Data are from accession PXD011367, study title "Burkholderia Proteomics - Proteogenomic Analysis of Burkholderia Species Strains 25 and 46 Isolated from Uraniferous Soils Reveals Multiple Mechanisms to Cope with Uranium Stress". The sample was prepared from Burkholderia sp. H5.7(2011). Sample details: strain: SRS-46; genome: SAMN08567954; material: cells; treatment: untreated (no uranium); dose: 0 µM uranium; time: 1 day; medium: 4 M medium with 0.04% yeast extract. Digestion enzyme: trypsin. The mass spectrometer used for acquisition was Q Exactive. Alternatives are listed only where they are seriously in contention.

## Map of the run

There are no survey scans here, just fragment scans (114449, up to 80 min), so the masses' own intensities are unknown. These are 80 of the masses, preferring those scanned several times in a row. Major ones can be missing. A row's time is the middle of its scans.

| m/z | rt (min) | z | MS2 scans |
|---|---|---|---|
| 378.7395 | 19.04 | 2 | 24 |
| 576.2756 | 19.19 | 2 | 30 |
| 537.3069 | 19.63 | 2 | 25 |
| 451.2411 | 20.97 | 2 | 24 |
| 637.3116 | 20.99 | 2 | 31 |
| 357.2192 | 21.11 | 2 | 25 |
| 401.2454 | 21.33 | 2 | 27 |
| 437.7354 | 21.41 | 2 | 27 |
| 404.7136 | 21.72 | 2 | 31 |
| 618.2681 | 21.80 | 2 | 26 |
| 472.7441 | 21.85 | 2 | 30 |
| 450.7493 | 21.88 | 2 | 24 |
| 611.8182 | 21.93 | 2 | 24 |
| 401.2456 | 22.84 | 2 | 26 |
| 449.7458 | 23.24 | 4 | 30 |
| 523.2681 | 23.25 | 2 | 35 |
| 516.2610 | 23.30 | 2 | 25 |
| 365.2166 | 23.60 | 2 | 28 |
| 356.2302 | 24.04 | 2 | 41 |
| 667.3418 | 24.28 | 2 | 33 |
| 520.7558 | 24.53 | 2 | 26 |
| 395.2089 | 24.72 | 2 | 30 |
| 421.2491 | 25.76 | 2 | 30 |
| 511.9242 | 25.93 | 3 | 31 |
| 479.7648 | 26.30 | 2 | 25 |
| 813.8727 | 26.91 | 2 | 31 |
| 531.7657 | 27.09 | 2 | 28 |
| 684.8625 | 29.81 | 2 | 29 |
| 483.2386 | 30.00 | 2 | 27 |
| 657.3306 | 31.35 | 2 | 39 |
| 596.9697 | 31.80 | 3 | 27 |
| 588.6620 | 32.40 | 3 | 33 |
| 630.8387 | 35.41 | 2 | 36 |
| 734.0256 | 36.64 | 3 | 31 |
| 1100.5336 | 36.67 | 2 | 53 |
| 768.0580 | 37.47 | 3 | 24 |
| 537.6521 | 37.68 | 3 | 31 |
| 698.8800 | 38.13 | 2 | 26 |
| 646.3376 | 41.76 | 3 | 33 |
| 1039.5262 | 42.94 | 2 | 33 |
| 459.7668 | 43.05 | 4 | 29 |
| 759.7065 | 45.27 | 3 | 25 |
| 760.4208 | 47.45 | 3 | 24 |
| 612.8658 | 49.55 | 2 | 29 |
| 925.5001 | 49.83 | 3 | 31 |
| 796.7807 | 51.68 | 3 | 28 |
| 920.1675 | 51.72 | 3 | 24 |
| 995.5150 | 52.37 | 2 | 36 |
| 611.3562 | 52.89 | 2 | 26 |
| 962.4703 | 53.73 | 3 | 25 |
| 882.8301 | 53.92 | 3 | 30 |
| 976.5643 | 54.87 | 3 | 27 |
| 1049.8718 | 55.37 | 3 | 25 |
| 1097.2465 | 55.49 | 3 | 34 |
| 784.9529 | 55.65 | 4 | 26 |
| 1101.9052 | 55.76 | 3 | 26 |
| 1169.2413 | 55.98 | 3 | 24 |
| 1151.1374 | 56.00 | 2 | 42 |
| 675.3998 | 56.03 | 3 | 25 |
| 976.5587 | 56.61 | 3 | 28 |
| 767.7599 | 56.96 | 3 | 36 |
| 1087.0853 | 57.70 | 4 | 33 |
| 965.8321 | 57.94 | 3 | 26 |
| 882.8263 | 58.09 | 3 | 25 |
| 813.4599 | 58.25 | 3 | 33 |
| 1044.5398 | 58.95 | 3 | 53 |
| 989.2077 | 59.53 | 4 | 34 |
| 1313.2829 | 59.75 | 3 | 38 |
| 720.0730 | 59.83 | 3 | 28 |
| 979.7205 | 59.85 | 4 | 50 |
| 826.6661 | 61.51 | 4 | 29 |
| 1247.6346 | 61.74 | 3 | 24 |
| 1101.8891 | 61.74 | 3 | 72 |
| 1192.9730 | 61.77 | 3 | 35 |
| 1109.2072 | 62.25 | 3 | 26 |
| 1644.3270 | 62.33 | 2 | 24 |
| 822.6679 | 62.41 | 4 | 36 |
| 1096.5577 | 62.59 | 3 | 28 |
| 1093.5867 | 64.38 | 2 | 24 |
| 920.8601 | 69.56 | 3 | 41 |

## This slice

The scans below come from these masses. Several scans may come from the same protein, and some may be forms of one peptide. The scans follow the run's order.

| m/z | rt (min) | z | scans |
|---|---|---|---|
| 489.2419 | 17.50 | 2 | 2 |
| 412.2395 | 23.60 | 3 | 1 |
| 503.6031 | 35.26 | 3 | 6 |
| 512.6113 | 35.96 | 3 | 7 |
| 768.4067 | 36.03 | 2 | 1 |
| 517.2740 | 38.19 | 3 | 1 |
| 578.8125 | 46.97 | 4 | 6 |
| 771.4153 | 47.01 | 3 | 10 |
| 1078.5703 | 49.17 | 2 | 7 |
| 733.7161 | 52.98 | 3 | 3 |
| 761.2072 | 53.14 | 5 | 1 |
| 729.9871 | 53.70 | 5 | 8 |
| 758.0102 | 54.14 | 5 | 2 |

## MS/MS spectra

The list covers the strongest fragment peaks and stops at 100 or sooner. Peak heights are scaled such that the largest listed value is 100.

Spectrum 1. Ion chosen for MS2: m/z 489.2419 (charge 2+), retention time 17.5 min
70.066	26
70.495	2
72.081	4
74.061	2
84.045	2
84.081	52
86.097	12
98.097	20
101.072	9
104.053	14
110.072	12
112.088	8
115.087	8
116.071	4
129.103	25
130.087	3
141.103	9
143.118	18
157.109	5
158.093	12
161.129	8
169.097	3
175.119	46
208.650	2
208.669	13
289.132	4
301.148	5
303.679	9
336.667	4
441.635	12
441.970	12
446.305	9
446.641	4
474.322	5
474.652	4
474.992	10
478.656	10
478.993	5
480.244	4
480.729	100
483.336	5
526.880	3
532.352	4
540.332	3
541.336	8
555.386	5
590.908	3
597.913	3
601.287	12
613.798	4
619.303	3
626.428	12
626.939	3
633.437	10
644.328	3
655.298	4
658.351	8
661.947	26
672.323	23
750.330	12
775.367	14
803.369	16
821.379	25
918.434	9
Rank 1: RAMQNAMR (prob. 0.99)
Ion assignments: 84.05 imm. Q-NH3, 101.07 imm. Q, 104.05 imm. M, 112.09 imm. R-NH3, 157.11 y1-H2O, 158.09 y1-NH3, 175.12 y1, 289.13 y2-NH3, 301.15 b5^2+, 336.67 b6^2+, 480.24 precursor-H2O^2+, 480.73 precursor-NH3^2+, 601.29 b5, 619.30 y5, 644.33 a6, 655.30 b6-NH3, 672.32 b6, 750.33 y6, 775.37 a7, 803.37 b7, 821.38 y7

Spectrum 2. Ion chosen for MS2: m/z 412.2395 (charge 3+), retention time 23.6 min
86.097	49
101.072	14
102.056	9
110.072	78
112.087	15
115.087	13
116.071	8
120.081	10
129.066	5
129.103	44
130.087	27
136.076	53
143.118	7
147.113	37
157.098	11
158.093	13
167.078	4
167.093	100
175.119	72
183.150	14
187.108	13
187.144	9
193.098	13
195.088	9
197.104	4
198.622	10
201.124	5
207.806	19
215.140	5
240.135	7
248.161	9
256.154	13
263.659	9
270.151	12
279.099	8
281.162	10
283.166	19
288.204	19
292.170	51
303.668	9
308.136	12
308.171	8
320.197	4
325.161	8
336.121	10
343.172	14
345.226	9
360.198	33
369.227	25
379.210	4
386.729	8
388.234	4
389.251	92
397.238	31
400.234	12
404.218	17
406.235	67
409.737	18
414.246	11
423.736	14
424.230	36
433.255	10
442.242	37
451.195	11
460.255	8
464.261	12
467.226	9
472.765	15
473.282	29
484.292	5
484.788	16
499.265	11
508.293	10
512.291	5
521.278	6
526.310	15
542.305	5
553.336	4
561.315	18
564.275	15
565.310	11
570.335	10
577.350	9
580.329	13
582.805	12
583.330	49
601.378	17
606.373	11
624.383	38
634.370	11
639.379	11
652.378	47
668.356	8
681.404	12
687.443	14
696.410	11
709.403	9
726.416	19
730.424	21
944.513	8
Rank 1: EGRVPLH(cam)TLR (prob. 0.75)
Ion assignments: 86.10 imm. L/I, 102.06 a1, 110.07 imm. H, 112.09 imm. R-NH3, 158.09 y1-NH3, 175.12 y1, 187.14 int TL-CO, 215.14 int TL, 270.15 b5^2+, 283.17 y4-H2O^2+, 288.20 y2, 292.17 y4^2+, 308.17 int LH(cam), 325.16 b3-H2O, 343.17 b3, 369.23 y9^3+, 388.23 y6-H2O^2+, 389.25 y3, 397.24 y6^2+, 406.24 precursor-H2O^3+, 414.25 a4, 423.74 b7^2+, 424.23 b4-H2O, 442.24 b4, 553.34 y9^2+, 583.33 y4, 624.38 a6, 634.37 b6-H2O, 652.38 b6, 696.41 y5

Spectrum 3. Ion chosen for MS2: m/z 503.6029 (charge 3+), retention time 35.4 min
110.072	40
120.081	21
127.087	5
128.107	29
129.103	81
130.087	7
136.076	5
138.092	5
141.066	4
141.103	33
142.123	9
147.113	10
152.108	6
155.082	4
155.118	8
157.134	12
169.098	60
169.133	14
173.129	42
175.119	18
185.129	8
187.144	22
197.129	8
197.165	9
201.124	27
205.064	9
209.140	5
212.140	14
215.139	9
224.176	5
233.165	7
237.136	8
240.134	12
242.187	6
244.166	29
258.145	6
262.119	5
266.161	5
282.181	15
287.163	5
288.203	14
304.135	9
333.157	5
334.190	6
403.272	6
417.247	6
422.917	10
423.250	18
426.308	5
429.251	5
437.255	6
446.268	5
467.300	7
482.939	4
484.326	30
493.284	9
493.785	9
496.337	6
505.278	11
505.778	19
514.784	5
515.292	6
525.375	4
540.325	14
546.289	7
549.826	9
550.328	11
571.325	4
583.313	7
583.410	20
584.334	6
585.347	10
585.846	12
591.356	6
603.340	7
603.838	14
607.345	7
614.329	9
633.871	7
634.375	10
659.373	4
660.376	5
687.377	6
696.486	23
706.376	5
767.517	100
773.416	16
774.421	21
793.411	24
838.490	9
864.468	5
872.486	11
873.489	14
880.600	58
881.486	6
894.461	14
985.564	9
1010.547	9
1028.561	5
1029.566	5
Rank 1: M(ox)GVPVHVNIEEIR (prob. 0.90)
Ion assignments: 110.07 imm. H, 141.07 b2-CH4SO, 175.12 y1, 205.06 b2, 240.13 b3-CH4SO, 288.20 y2, 304.14 b3, 417.25 y3, 505.28 y8^2+, 546.29 y4, 603.34 y10^2+, 659.37 y5, 773.42 y6, 872.49 y7, 1028.56 b10-CH4SO, 1029.57 b10-CH4SO isotope

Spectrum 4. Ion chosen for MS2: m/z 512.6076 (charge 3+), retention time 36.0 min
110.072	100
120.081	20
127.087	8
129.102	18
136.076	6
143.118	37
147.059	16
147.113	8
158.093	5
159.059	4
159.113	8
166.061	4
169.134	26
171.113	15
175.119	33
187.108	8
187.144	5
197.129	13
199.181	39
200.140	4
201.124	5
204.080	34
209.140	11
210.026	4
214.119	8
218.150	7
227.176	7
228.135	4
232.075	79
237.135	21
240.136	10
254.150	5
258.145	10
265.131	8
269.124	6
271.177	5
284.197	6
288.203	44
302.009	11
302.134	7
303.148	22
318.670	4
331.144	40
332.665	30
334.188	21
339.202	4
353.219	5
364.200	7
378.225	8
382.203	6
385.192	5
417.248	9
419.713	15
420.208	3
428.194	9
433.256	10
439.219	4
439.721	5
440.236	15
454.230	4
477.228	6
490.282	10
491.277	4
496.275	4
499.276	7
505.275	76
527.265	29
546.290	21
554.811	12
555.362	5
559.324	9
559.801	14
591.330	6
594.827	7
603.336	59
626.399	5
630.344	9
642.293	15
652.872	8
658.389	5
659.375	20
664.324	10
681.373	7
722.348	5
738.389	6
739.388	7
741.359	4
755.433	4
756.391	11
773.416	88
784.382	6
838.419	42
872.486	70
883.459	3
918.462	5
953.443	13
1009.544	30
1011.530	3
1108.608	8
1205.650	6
Relative to scan 3, the neutral mass is about 27.01 Da heavier. Shared peaks include that scan's y2, y3, y4, y5, y6, y7, y8^2+ and y10^2+. Moved by the same mass: scan 3's b2 to 232.08, b3 to 331.14.
Rank 1: (carb)-MGVPVHVNIEEIR (prob. 0.90)
Ion assignments: 110.07 imm. H, 147.06 a1, 158.09 y1-NH3, 169.13 int VP-CO, 175.12 y1, 197.13 int VP, 200.14 int NI-CO, 204.08 a2, 209.14 int VH-CO, 214.12 int VN, 228.14 int NI, 232.08 b2, 237.14 int VH, 254.15 int GVP, 271.18 y2-NH3, 288.20 y2, 303.15 a3, 331.14 b3, 332.67 b6^2+, 334.19 int PVH, 353.22 int GVPV, 382.20 b7^2+, 417.25 y3, 428.19 b4, 433.26 int VPVH, 439.22 b8^2+, 496.28 y8-H2O^2+, 505.28 y8^2+, 527.27 b5, 546.29 y4, 554.81 y9^2+, 594.83 y10-NH3^2+, 603.34 y10^2+, 652.87 y11^2+, 659.38 y5, 664.32 b6, 756.39 y6-NH3, 773.42 y6, 872.49 y7, 1009.54 y8, 1108.61 y9

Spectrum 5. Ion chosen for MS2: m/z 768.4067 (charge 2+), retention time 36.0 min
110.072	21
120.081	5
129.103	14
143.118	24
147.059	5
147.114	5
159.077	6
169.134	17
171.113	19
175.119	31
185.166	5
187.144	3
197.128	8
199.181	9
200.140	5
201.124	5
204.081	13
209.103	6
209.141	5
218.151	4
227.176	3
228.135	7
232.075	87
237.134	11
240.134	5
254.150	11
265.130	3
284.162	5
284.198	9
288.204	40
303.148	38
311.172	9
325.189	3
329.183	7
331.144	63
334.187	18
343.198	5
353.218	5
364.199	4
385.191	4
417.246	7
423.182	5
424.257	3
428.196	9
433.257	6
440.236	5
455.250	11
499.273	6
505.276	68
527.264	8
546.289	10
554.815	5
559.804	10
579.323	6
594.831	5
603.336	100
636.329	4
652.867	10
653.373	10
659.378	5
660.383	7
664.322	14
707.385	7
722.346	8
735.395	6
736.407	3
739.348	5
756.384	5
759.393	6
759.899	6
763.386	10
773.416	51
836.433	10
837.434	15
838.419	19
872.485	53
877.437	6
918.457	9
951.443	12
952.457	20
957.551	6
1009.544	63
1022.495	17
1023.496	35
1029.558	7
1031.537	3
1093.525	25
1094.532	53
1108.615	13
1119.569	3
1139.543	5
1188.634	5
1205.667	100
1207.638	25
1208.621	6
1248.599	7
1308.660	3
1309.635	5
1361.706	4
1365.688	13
The same neutral mass as scan 4, at another charge and at about the same time. Recurring here: scan 4's y6, y7, y8, y8^2+, y9, y9^2+, y10^2+ and y11^2+.
Rank 1: (carb)-MGVPVHVNIEEIR (prob. 0.85)
Ion assignments: 110.07 imm. H, 147.06 a1, 169.13 int VP-CO, 175.12 y1, 197.13 int VP, 200.14 int NI-CO, 204.08 a2, 209.14 int VH-CO, 228.14 int NI, 232.08 b2, 237.13 int VH, 254.15 int GVP, 288.20 y2, 303.15 a3, 331.14 b3, 334.19 int PVH, 353.22 int GVPV, 417.25 y3, 428.20 b4, 433.26 int VPVH, 499.27 a5, 505.28 y8^2+, 527.26 b5, 546.29 y4, 554.82 y9^2+, 603.34 y10^2+, 636.33 a6, 652.87 y11^2+, 653.37 y11^2+ isotope, 659.38 y5, 660.38 int PVHVNI, 664.32 b6, 735.40 a7, 756.38 y6-NH3, 759.39 precursor-H2O^2+, 759.90 precursor-NH3^2+, 763.39 b7, 773.42 y6, 872.49 y7, 877.44 b8, 1009.54 y8, 1108.62 y9, 1119.57 b10, 1188.63 y10-NH3, 1205.67 y10, 1248.60 b11

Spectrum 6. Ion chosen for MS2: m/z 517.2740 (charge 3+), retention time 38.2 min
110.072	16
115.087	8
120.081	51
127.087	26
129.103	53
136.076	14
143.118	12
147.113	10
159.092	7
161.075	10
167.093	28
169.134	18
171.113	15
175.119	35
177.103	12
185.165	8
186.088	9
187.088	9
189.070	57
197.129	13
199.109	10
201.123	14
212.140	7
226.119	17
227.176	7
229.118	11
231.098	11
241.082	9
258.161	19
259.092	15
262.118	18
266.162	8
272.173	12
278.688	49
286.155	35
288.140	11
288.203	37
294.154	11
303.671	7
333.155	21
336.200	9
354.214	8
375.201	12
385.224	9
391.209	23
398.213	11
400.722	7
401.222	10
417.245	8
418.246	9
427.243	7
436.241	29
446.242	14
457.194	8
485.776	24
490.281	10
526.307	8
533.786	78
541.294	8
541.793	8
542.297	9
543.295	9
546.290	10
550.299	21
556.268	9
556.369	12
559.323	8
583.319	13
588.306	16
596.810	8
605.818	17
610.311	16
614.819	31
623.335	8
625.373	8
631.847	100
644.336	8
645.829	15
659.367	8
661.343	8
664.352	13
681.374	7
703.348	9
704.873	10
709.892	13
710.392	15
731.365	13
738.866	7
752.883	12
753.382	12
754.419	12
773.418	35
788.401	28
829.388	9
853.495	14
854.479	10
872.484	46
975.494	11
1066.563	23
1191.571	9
Relative to scan 4, this peptide measures about 14.00 Da heavier. The peaks in common include scan 4's y1, y2, y3, y4, y5, y6 and y7.
Rank 1: MGVPVH(cam)VNIEEIR (prob. 0.90)
Ion assignments: 110.07 imm. H, 161.08 a2, 175.12 y1, 189.07 b2, 288.14 b3, 288.20 y2, 391.21 int PVH(cam), 417.25 y3, 490.28 int VPVH(cam), 533.79 y8^2+, 546.29 y4, 583.32 y9^2+, 623.34 y10-NH3^2+, 631.85 y10^2+, 659.37 y5, 681.37 y11^2+, 709.89 y12^2+, 710.39 y12^2+ isotope, 773.42 y6, 854.48 y7-H2O, 872.48 y7, 1066.56 y8

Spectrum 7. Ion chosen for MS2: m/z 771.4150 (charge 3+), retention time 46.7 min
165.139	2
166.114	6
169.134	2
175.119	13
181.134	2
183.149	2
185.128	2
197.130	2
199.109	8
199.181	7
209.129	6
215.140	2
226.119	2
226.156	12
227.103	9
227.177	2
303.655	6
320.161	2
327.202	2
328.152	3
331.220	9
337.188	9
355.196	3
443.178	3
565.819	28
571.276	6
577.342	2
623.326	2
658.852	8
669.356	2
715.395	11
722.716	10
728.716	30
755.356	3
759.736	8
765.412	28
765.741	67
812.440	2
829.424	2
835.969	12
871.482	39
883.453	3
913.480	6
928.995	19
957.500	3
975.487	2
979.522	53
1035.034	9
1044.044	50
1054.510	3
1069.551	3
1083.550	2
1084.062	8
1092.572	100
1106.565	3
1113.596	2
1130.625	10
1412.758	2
Rank 1: KPETDAQLIADSITQQLERR (prob. 0.99)
Ion assignments: 166.11 y2^2+, 175.12 y1, 185.13 int IA, 197.13 int IT-H2O, 199.11 int PE-CO, 199.18 int LI-CO, 209.13 b2-NH3, 215.14 int IT, 226.16 b2, 227.10 int PE, 227.18 int LI, 327.20 a3, 328.15 int PET, 331.22 y2, 337.19 b3-H2O, 355.20 b3, 443.18 int PETD, 565.82 y9^2+, 571.28 b5, 623.33 y10^2+, 658.85 y11^2+, 715.40 y12^2+, 728.72 y19^3+, 765.41 precursor-H2O^3+, 765.74 precursor-NH3^3+, 812.44 y6-NH3, 835.97 y14^2+, 871.48 y15^2+, 883.45 b8, 913.48 y7-NH3, 929.00 y16^2+, 979.52 y17^2+, 1035.03 y18-H2O^2+, 1044.04 y18^2+, 1069.55 b19^2+, 1083.55 y19-H2O^2+, 1084.06 y19-NH3^2+, 1092.57 y19^2+, 1113.60 y9-NH3, 1130.63 y9, 1412.76 y12-NH3

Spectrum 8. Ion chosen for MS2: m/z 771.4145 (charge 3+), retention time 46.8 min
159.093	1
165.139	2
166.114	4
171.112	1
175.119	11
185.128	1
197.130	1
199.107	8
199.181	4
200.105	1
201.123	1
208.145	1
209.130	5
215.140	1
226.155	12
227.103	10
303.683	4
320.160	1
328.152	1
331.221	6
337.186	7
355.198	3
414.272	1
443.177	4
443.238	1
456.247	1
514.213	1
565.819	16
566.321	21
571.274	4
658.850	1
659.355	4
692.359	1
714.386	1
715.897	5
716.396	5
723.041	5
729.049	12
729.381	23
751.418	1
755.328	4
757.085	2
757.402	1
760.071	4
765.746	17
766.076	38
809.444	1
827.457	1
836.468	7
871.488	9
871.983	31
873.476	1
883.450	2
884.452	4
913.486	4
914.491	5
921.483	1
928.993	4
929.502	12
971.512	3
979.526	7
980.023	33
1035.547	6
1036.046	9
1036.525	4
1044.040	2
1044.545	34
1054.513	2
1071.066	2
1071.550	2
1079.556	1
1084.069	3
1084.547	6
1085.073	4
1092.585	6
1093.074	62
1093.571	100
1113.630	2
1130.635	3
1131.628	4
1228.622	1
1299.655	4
The same precursor as scan 7 and at about the same time. Shared peaks include that scan's y2^2+, y9, y9^2+, y11^2+, y15^2+, y16^2+, y17^2+ and y18^2+.
Rank 1: KPETDAQLIADSITQQLERR (prob. 0.99)
Ion assignments: 166.11 y2^2+, 175.12 y1, 208.15 b2-H2O, 209.13 b2-NH3, 226.16 b2, 328.15 int PET, 331.22 y2, 337.19 b3-H2O, 355.20 b3, 443.18 int PETD, 443.24 y3-NH3, 456.25 b4, 514.21 int PETDA, 565.82 y9^2+, 566.32 y9^2+ isotope, 571.27 b5, 658.85 y11^2+, 765.75 precursor-NH3^3+, 766.08 precursor-NH3^3+ isotope, 827.46 y14-NH3^2+, 871.49 y15^2+, 883.45 b8, 913.49 y7-NH3, 914.49 y7-NH3 isotope, 928.99 y16^2+, 979.53 y17^2+, 1044.04 y18^2+, 1084.07 y19-NH3^2+, 1130.64 y9, 1228.62 y10-NH3, 1299.66 y11-NH3

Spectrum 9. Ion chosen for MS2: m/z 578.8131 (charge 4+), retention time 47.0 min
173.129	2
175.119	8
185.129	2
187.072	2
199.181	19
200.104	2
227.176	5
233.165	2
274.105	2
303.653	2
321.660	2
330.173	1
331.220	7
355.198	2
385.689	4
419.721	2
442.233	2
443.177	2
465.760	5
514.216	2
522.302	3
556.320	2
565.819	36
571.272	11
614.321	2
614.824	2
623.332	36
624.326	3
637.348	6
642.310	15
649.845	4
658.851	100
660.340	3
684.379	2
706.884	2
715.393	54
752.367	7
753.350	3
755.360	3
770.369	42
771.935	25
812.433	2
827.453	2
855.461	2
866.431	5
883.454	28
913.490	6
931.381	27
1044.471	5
The same neutral mass as scan 7, at another charge and at about the same time. Recurring here: that scan's b5, b8, y1, y2, y9^2+, y10^2+, y11^2+ and y12^2+.
Rank 1: KPETDAQLIADSITQQLERR (prob. 0.99)
Ion assignments: 175.12 y1, 185.13 int IA, 187.07 int DA, 199.18 int LI-CO, 200.10 int AQ, 227.18 int LI, 274.11 int ADS, 321.66 b6^2+, 331.22 y2, 355.20 b3, 385.69 b7^2+, 442.23 b8^2+, 443.18 int PETD, 465.76 y7^2+, 514.22 int PETDA, 522.30 y8^2+, 556.32 y4-NH3, 565.82 y9^2+, 571.27 b5, 614.32 y10-H2O^2+, 614.82 y10-NH3^2+, 623.33 y10^2+, 642.31 b6, 649.85 y11-H2O^2+, 658.85 y11^2+, 684.38 y5-NH3, 706.88 y12-NH3^2+, 715.39 y12^2+, 753.35 b7-NH3, 770.37 b7, 771.94 y13^2+, 812.43 y6-NH3, 827.45 y14-NH3^2+, 855.46 a8, 866.43 b8-NH3, 883.45 b8, 913.49 y7-NH3

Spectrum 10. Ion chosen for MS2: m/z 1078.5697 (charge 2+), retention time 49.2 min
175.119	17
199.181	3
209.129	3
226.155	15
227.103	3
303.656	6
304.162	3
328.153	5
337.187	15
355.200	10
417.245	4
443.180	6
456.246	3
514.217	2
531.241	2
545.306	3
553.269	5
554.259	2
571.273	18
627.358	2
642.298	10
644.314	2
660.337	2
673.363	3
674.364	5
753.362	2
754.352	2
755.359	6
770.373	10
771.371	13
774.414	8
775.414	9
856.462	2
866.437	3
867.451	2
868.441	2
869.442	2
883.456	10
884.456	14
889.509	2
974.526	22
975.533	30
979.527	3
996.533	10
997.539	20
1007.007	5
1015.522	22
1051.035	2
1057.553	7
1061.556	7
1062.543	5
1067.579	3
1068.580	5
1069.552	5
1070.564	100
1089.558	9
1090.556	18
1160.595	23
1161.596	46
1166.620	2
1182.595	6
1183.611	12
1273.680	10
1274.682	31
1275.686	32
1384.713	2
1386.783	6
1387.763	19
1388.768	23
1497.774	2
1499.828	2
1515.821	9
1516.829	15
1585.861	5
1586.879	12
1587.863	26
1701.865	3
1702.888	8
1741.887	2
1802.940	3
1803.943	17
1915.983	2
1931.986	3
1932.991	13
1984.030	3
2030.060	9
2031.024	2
Against scan 8, this peptide measures about 156.10 Da lighter. Recurring here: scan 8's b2, b3, b4, b5, b8 and y1. Shifted by that mass: scan 8's y9 to 974.53 (y8 here).
Rank 1: KPETDAQLIADSITQQLER (prob. 0.98)
Ion assignments: 175.12 y1, 209.13 b2-NH3, 226.16 b2, 304.16 y2, 328.15 int PET, 337.19 b3-H2O, 355.20 b3, 417.25 y3, 443.18 int PETD, 456.25 b4, 514.22 int PETDA, 545.31 y4, 553.27 b5-H2O, 571.27 b5, 673.36 y5, 770.37 b7, 774.41 y6, 866.44 b8-NH3, 883.46 b8, 974.53 y8, 979.53 b9-NH3, 996.53 b9, 1067.58 b10, 1069.55 precursor-H2O^2+, 1089.56 y9, 1160.60 y10, 1182.60 b11, 1273.68 y11, 1386.78 y12, 1497.77 y13-NH3, 1585.86 y14

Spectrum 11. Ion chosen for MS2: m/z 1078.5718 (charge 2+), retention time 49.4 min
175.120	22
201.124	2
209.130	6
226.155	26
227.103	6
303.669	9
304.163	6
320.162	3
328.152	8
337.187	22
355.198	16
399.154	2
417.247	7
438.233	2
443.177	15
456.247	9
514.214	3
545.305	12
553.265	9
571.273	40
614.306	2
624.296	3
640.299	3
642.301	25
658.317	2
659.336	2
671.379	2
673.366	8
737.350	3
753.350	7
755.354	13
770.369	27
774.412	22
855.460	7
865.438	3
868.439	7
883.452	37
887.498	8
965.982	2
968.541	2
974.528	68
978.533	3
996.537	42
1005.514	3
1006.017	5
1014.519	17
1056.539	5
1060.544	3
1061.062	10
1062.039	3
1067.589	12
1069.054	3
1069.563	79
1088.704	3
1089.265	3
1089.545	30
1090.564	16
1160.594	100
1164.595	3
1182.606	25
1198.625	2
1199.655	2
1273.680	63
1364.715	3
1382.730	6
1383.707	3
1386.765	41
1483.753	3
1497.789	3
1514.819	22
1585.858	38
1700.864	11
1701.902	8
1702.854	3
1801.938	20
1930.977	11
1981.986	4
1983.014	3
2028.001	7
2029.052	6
Same precursor as scan 10 and at about the same time. The peaks in common include that scan's y5, y6, y8, y9, y10, y11, y12 and y14.
Rank 1: KPETDAQLIADSITQQLER (prob. 0.99)
Ion assignments: 175.12 y1, 201.12 int SI, 209.13 b2-NH3, 226.16 b2, 227.10 int PE, 304.16 y2, 328.15 int PET, 337.19 b3-H2O, 355.20 b3, 417.25 y3, 438.23 b4-H2O, 443.18 int PETD, 456.25 b4, 514.21 int PETDA, 545.31 y4, 553.27 b5-H2O, 571.27 b5, 624.30 b6-H2O, 673.37 y5, 753.35 b7-NH3, 770.37 b7, 774.41 y6, 855.46 a8, 865.44 b8-H2O, 883.45 b8, 887.50 y7, 965.98 y17^2+, 968.54 a9, 974.53 y8, 978.53 b9-H2O, 996.54 b9, 1005.51 y18-H2O^2+, 1006.02 y18-NH3^2+, 1014.52 y18^2+, 1067.59 b10, 1069.56 precursor-H2O^2+, 1089.55 y9, 1160.59 y10, 1164.60 b11-H2O, 1182.61 b11, 1273.68 y11, 1364.72 b13-H2O, 1382.73 b13, 1386.77 y12, 1483.75 b14, 1497.79 y13-NH3, 1514.82 y13, 1585.86 y14, 1700.86 y15, 1801.94 y16, 1930.98 y17

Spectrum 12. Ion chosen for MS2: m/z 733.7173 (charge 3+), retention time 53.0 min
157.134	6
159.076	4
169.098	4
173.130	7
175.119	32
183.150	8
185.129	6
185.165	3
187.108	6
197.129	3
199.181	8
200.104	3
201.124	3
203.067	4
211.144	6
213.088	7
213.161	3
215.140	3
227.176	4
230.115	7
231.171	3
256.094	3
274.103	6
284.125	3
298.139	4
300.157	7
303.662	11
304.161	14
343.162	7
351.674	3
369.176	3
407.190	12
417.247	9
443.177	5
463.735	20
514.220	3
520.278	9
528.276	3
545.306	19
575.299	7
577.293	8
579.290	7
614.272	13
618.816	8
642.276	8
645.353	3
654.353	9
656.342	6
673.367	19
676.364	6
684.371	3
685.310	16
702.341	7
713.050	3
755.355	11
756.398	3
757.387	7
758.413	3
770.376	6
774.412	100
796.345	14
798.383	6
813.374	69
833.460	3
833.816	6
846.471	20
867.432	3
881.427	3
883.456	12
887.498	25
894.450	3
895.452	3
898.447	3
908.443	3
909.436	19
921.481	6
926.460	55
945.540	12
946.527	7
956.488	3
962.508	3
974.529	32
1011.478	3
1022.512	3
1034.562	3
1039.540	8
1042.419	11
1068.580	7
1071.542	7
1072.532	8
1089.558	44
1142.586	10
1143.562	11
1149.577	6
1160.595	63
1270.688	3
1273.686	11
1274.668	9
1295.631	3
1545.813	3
Compared with scan 11, this peptide measures about 43.00 Da heavier. The peaks in common include scan 11's y4, y5, y6, y7, y8, y9, y10 and y11. Moved by the same mass: that scan's b5 to 614.27, b7 to 813.37, b8 to 926.46, b9 to 1039.54.
Rank 1: (carb)-KPETDAQLIADSITQQLER (prob. 0.60); or K(carb)PETDAQLIADSITQQLER (prob. 0.20)
The peaks do not settle the modification site.
Ion assignments under the best match: 157.13 int IA-CO, 173.13 int SI-CO, 175.12 y1, 185.13 int IA, 197.13 int IT-H2O, 199.18 int LI-CO, 200.10 int AQ, 201.12 int SI, 203.07 int DS, 215.14 int IT, 227.18 int LI, 230.12 int TQ, 256.09 int ADS-H2O, 274.10 int ADS, 300.16 int IAD, 304.16 y2, 343.16 b6^2+, 407.19 b7^2+, 417.25 y3, 443.18 int PETD, 463.74 b8^2+, 514.22 int PETDA, 520.28 b9^2+, 528.28 y4-NH3, 545.31 y4, 614.27 b5, 642.28 int PETDAQ, 656.34 y5-NH3, 673.37 y5, 685.31 b6, 756.40 y6-H2O, 757.39 y6-NH3, 774.41 y6, 796.35 b7-NH3, 813.37 b7, 887.50 y7, 908.44 b8-H2O, 909.44 b8-NH3, 926.46 b8, 974.53 y8, 1022.51 b9-NH3, 1039.54 b9, 1071.54 y9-H2O, 1072.53 y9-NH3, 1089.56 y9, 1142.59 y10-H2O, 1143.56 y10-NH3, 1160.60 y10, 1273.69 y11

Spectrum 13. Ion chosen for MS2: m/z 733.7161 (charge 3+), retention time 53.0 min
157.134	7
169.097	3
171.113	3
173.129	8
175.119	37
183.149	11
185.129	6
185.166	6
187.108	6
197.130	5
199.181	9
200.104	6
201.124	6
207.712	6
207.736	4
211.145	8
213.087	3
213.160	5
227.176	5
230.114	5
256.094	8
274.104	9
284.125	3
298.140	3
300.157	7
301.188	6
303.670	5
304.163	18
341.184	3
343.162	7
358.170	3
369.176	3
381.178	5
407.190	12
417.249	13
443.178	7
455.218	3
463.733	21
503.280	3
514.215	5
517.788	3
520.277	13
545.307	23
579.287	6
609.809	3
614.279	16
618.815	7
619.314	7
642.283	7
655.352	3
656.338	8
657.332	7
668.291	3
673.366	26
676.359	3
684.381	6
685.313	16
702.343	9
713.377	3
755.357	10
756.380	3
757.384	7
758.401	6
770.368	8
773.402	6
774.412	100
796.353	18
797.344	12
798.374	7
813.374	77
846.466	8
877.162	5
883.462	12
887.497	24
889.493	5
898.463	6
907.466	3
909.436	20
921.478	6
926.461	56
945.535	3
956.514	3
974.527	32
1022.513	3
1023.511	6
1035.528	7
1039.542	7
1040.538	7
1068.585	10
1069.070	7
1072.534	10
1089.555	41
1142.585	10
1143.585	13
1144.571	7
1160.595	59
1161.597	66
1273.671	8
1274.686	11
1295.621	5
Relative to scan 11, the neutral mass is about 43.00 Da heavier. Recurring here: scan 11's y4, y5, y6, y7, y8, y9, y10 and y11. Moved by the same mass: that scan's b5 to 614.28, b7 to 813.37, b8 to 926.46, b9 to 1039.54.
Rank 1: (carb)-KPETDAQLIADSITQQLER (prob. 0.75); or K(carb)PETDAQLIADSITQQLER (prob. 0.10)
The peaks do not settle the modification site.
Ion assignments under the best match: 157.13 int IA-CO, 173.13 int SI-CO, 175.12 y1, 185.13 int IA, 199.18 int LI-CO, 200.10 int AQ, 201.12 int SI, 227.18 int LI, 230.11 int TQ, 256.09 int ADS-H2O, 274.10 int ADS, 300.16 int IAD, 304.16 y2, 343.16 b6^2+, 358.17 int TQQ, 381.18 b3-NH3, 407.19 b7^2+, 417.25 y3, 443.18 int PETD, 455.22 b8-NH3^2+, 463.73 b8^2+, 514.22 int PETDA, 520.28 b9^2+, 545.31 y4, 614.28 b5, 655.35 y5-H2O, 656.34 y5-NH3, 668.29 b6-NH3, 673.37 y5, 685.31 b6, 757.38 y6-NH3, 774.41 y6, 796.35 b7-NH3, 813.37 b7, 887.50 y7, 898.46 a8, 909.44 b8-NH3, 926.46 b8, 956.51 y8-H2O, 974.53 y8, 1022.51 b9-NH3, 1039.54 b9, 1040.54 b9 isotope, 1072.53 y9-NH3, 1089.56 y9, 1142.59 y10-H2O, 1143.59 y10-H2O isotope, 1160.60 y10, 1161.60 y10 isotope, 1273.67 y11, 1295.62 b12-NH3

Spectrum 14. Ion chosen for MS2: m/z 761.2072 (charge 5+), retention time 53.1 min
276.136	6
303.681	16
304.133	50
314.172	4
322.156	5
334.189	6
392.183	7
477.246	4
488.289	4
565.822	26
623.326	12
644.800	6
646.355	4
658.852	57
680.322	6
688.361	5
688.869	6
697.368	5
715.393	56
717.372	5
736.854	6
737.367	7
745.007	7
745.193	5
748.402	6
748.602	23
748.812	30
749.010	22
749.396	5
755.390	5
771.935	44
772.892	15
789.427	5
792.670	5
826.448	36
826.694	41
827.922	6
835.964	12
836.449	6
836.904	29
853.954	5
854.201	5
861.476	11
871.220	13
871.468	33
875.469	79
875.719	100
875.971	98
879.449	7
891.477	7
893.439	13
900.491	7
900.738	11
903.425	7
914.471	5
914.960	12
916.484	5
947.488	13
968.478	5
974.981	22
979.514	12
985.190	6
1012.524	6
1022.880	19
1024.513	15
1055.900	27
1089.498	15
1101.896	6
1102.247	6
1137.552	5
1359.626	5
Relative to scan 9, this peptide measures about 1489.78 Da heavier. Shared peaks include that scan's y9^2+, y10^2+, y11^2+, y12^2+ and y13^2+.
Rank 1: M(ox)GVPVHVNIEEIRKPETDAQLIADSITQQLERR (prob. 0.90)
Ion assignments: 276.14 a3, 304.13 b3, 334.19 int PVH, 565.82 y9^2+, 623.33 y10^2+, 658.85 y11^2+, 715.39 y12^2+, 748.40 precursor-CH4SO^5+, 748.60 precursor-CH4SO^5+ isotope, 771.94 y13^2+, 835.96 y14^2+, 914.47 b16-NH3^2+, 979.51 y17^2+, 1022.88 y26^3+, 1055.90 y27^3+

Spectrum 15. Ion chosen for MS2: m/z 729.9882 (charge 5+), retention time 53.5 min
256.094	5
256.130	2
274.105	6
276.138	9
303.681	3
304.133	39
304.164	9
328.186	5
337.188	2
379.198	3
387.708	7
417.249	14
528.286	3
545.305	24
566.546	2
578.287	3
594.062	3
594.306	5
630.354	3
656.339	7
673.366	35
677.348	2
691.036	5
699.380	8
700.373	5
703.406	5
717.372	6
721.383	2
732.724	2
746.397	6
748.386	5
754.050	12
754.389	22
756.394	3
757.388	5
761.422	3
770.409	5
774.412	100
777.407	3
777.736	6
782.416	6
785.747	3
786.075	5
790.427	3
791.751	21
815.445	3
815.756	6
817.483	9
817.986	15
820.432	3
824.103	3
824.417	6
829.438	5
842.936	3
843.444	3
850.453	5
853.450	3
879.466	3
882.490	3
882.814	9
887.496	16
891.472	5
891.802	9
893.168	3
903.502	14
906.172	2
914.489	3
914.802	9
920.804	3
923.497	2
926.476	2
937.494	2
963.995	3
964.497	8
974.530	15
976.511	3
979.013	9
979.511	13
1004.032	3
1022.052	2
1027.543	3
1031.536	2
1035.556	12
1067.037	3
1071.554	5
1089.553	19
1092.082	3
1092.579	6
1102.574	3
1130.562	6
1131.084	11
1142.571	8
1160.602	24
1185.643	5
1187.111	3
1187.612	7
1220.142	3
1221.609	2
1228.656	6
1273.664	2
Compared with scan 11, the neutral mass is about 1489.78 Da heavier. Recurring here: scan 11's y4, y5, y6, y7, y8, y9, y10 and y11.
Rank 1: M(ox)GVPVHVNIEEIRKPETDAQLIADSITQQLER (prob. 0.90)
Ion assignments: 256.09 int ADS-H2O, 274.11 int ADS, 276.14 a3, 304.13 b3, 304.16 y2, 328.19 y5-H2O^2+, 337.19 y5^2+, 379.20 y6-NH3^2+, 387.71 y6^2+, 417.25 y3, 528.29 y4-NH3, 545.31 y4, 656.34 y5-NH3, 673.37 y5, 754.05 b20^3+, 754.39 b20^3+ isotope, 756.39 y6-H2O, 757.39 y6-NH3, 774.41 y6, 791.75 b21^3+, 829.44 b22^3+, 887.50 y7, 891.47 b24^3+, 891.80 b24^3+ isotope, 914.49 b16-NH3^2+, 964.50 b17-H2O^2+, 974.53 y8, 1071.55 y9-H2O, 1089.55 y9, 1130.56 b20^2+, 1142.57 y10-H2O, 1160.60 y10, 1187.11 b21^2+, 1187.61 b21^2+ isotope, 1221.61 b11, 1273.66 y11

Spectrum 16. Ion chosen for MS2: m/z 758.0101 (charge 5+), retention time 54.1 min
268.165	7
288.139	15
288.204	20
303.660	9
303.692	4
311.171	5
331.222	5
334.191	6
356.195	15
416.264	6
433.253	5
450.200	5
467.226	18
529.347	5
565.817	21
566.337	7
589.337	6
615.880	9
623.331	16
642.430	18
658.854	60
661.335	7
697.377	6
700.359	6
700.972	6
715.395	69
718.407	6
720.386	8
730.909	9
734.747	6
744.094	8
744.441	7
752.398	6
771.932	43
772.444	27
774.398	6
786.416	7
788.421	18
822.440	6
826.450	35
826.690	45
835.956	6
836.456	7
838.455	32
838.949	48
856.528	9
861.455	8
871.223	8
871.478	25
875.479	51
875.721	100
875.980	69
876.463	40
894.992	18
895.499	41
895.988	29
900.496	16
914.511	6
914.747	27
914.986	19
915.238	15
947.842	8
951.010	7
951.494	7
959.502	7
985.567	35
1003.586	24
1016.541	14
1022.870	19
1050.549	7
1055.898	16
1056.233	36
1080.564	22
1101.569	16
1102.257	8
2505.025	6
Compared with scan 14, this peptide measures about 15.99 Da lighter. The peaks in common include scan 14's y9^2+, y10^2+, y11^2+, y12^2+, y13^2+, y14^2+, y26^3+ and y27^3+. Shifted by that mass: scan 14's b3 to 288.14.
Rank 1: MGVPVHVNIEEIRKPETDAQLIADSITQQLERR (prob. 0.90)
Ion assignments: 288.14 b3, 331.22 y2, 433.25 int VPVH, 565.82 y9^2+, 623.33 y10^2+, 658.85 y11^2+, 715.40 y12^2+, 720.39 b7, 771.93 y13^2+, 786.42 b21^3+, 835.96 y14^2+, 836.46 y14^2+ isotope, 871.48 y15^2+, 914.99 b16^2+, 1022.87 y26^3+, 1055.90 y27^3+, 1056.23 y27^3+ isotope, 1101.57 y28^3+

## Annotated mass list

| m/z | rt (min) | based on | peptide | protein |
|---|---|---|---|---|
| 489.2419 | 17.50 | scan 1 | RAMQNAMR | rpsC |
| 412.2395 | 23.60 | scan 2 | EGRVPLH(cam)TLR (uncertain) | rpsC, if the peptide is right |
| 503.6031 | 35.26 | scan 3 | M(ox)GVPVHVNIEEIR | rpsC |
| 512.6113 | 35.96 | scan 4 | (carb)-MGVPVHVNIEEIR | rpsC |
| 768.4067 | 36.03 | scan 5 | (carb)-MGVPVHVNIEEIR | rpsC |
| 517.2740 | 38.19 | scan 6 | MGVPVH(cam)VNIEEIR | rpsC |
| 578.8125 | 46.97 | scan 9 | KPETDAQLIADSITQQLERR | rpsC |
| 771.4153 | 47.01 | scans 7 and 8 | KPETDAQLIADSITQQLERR | rpsC |
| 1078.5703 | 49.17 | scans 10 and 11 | KPETDAQLIADSITQQLER | rpsC |
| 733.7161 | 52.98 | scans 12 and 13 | (carb)-KPETDAQLIADSITQQLER (site uncertain) | rpsC |
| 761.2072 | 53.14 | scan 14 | M(ox)GVPVHVNIEEIRKPETDAQLIADSITQQLERR | rpsC |
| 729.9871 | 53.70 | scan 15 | M(ox)GVPVHVNIEEIRKPETDAQLIADSITQQLER | rpsC |
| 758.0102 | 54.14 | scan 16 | MGVPVHVNIEEIRKPETDAQLIADSITQQLERR | rpsC |

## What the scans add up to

- Scans 1, 3, 4, 5, 6, 7, 8, 9, 10, 11, 13, 14, 15 and 16: 6 peptides of Small ribosomal subunit protein uS3 (rpsC, A0A106DIP4, Burkholderia ubonensis). These scans cover residues 95-127 and 136-143 of its 266 residues. Scans 2 and 12 may belong here too.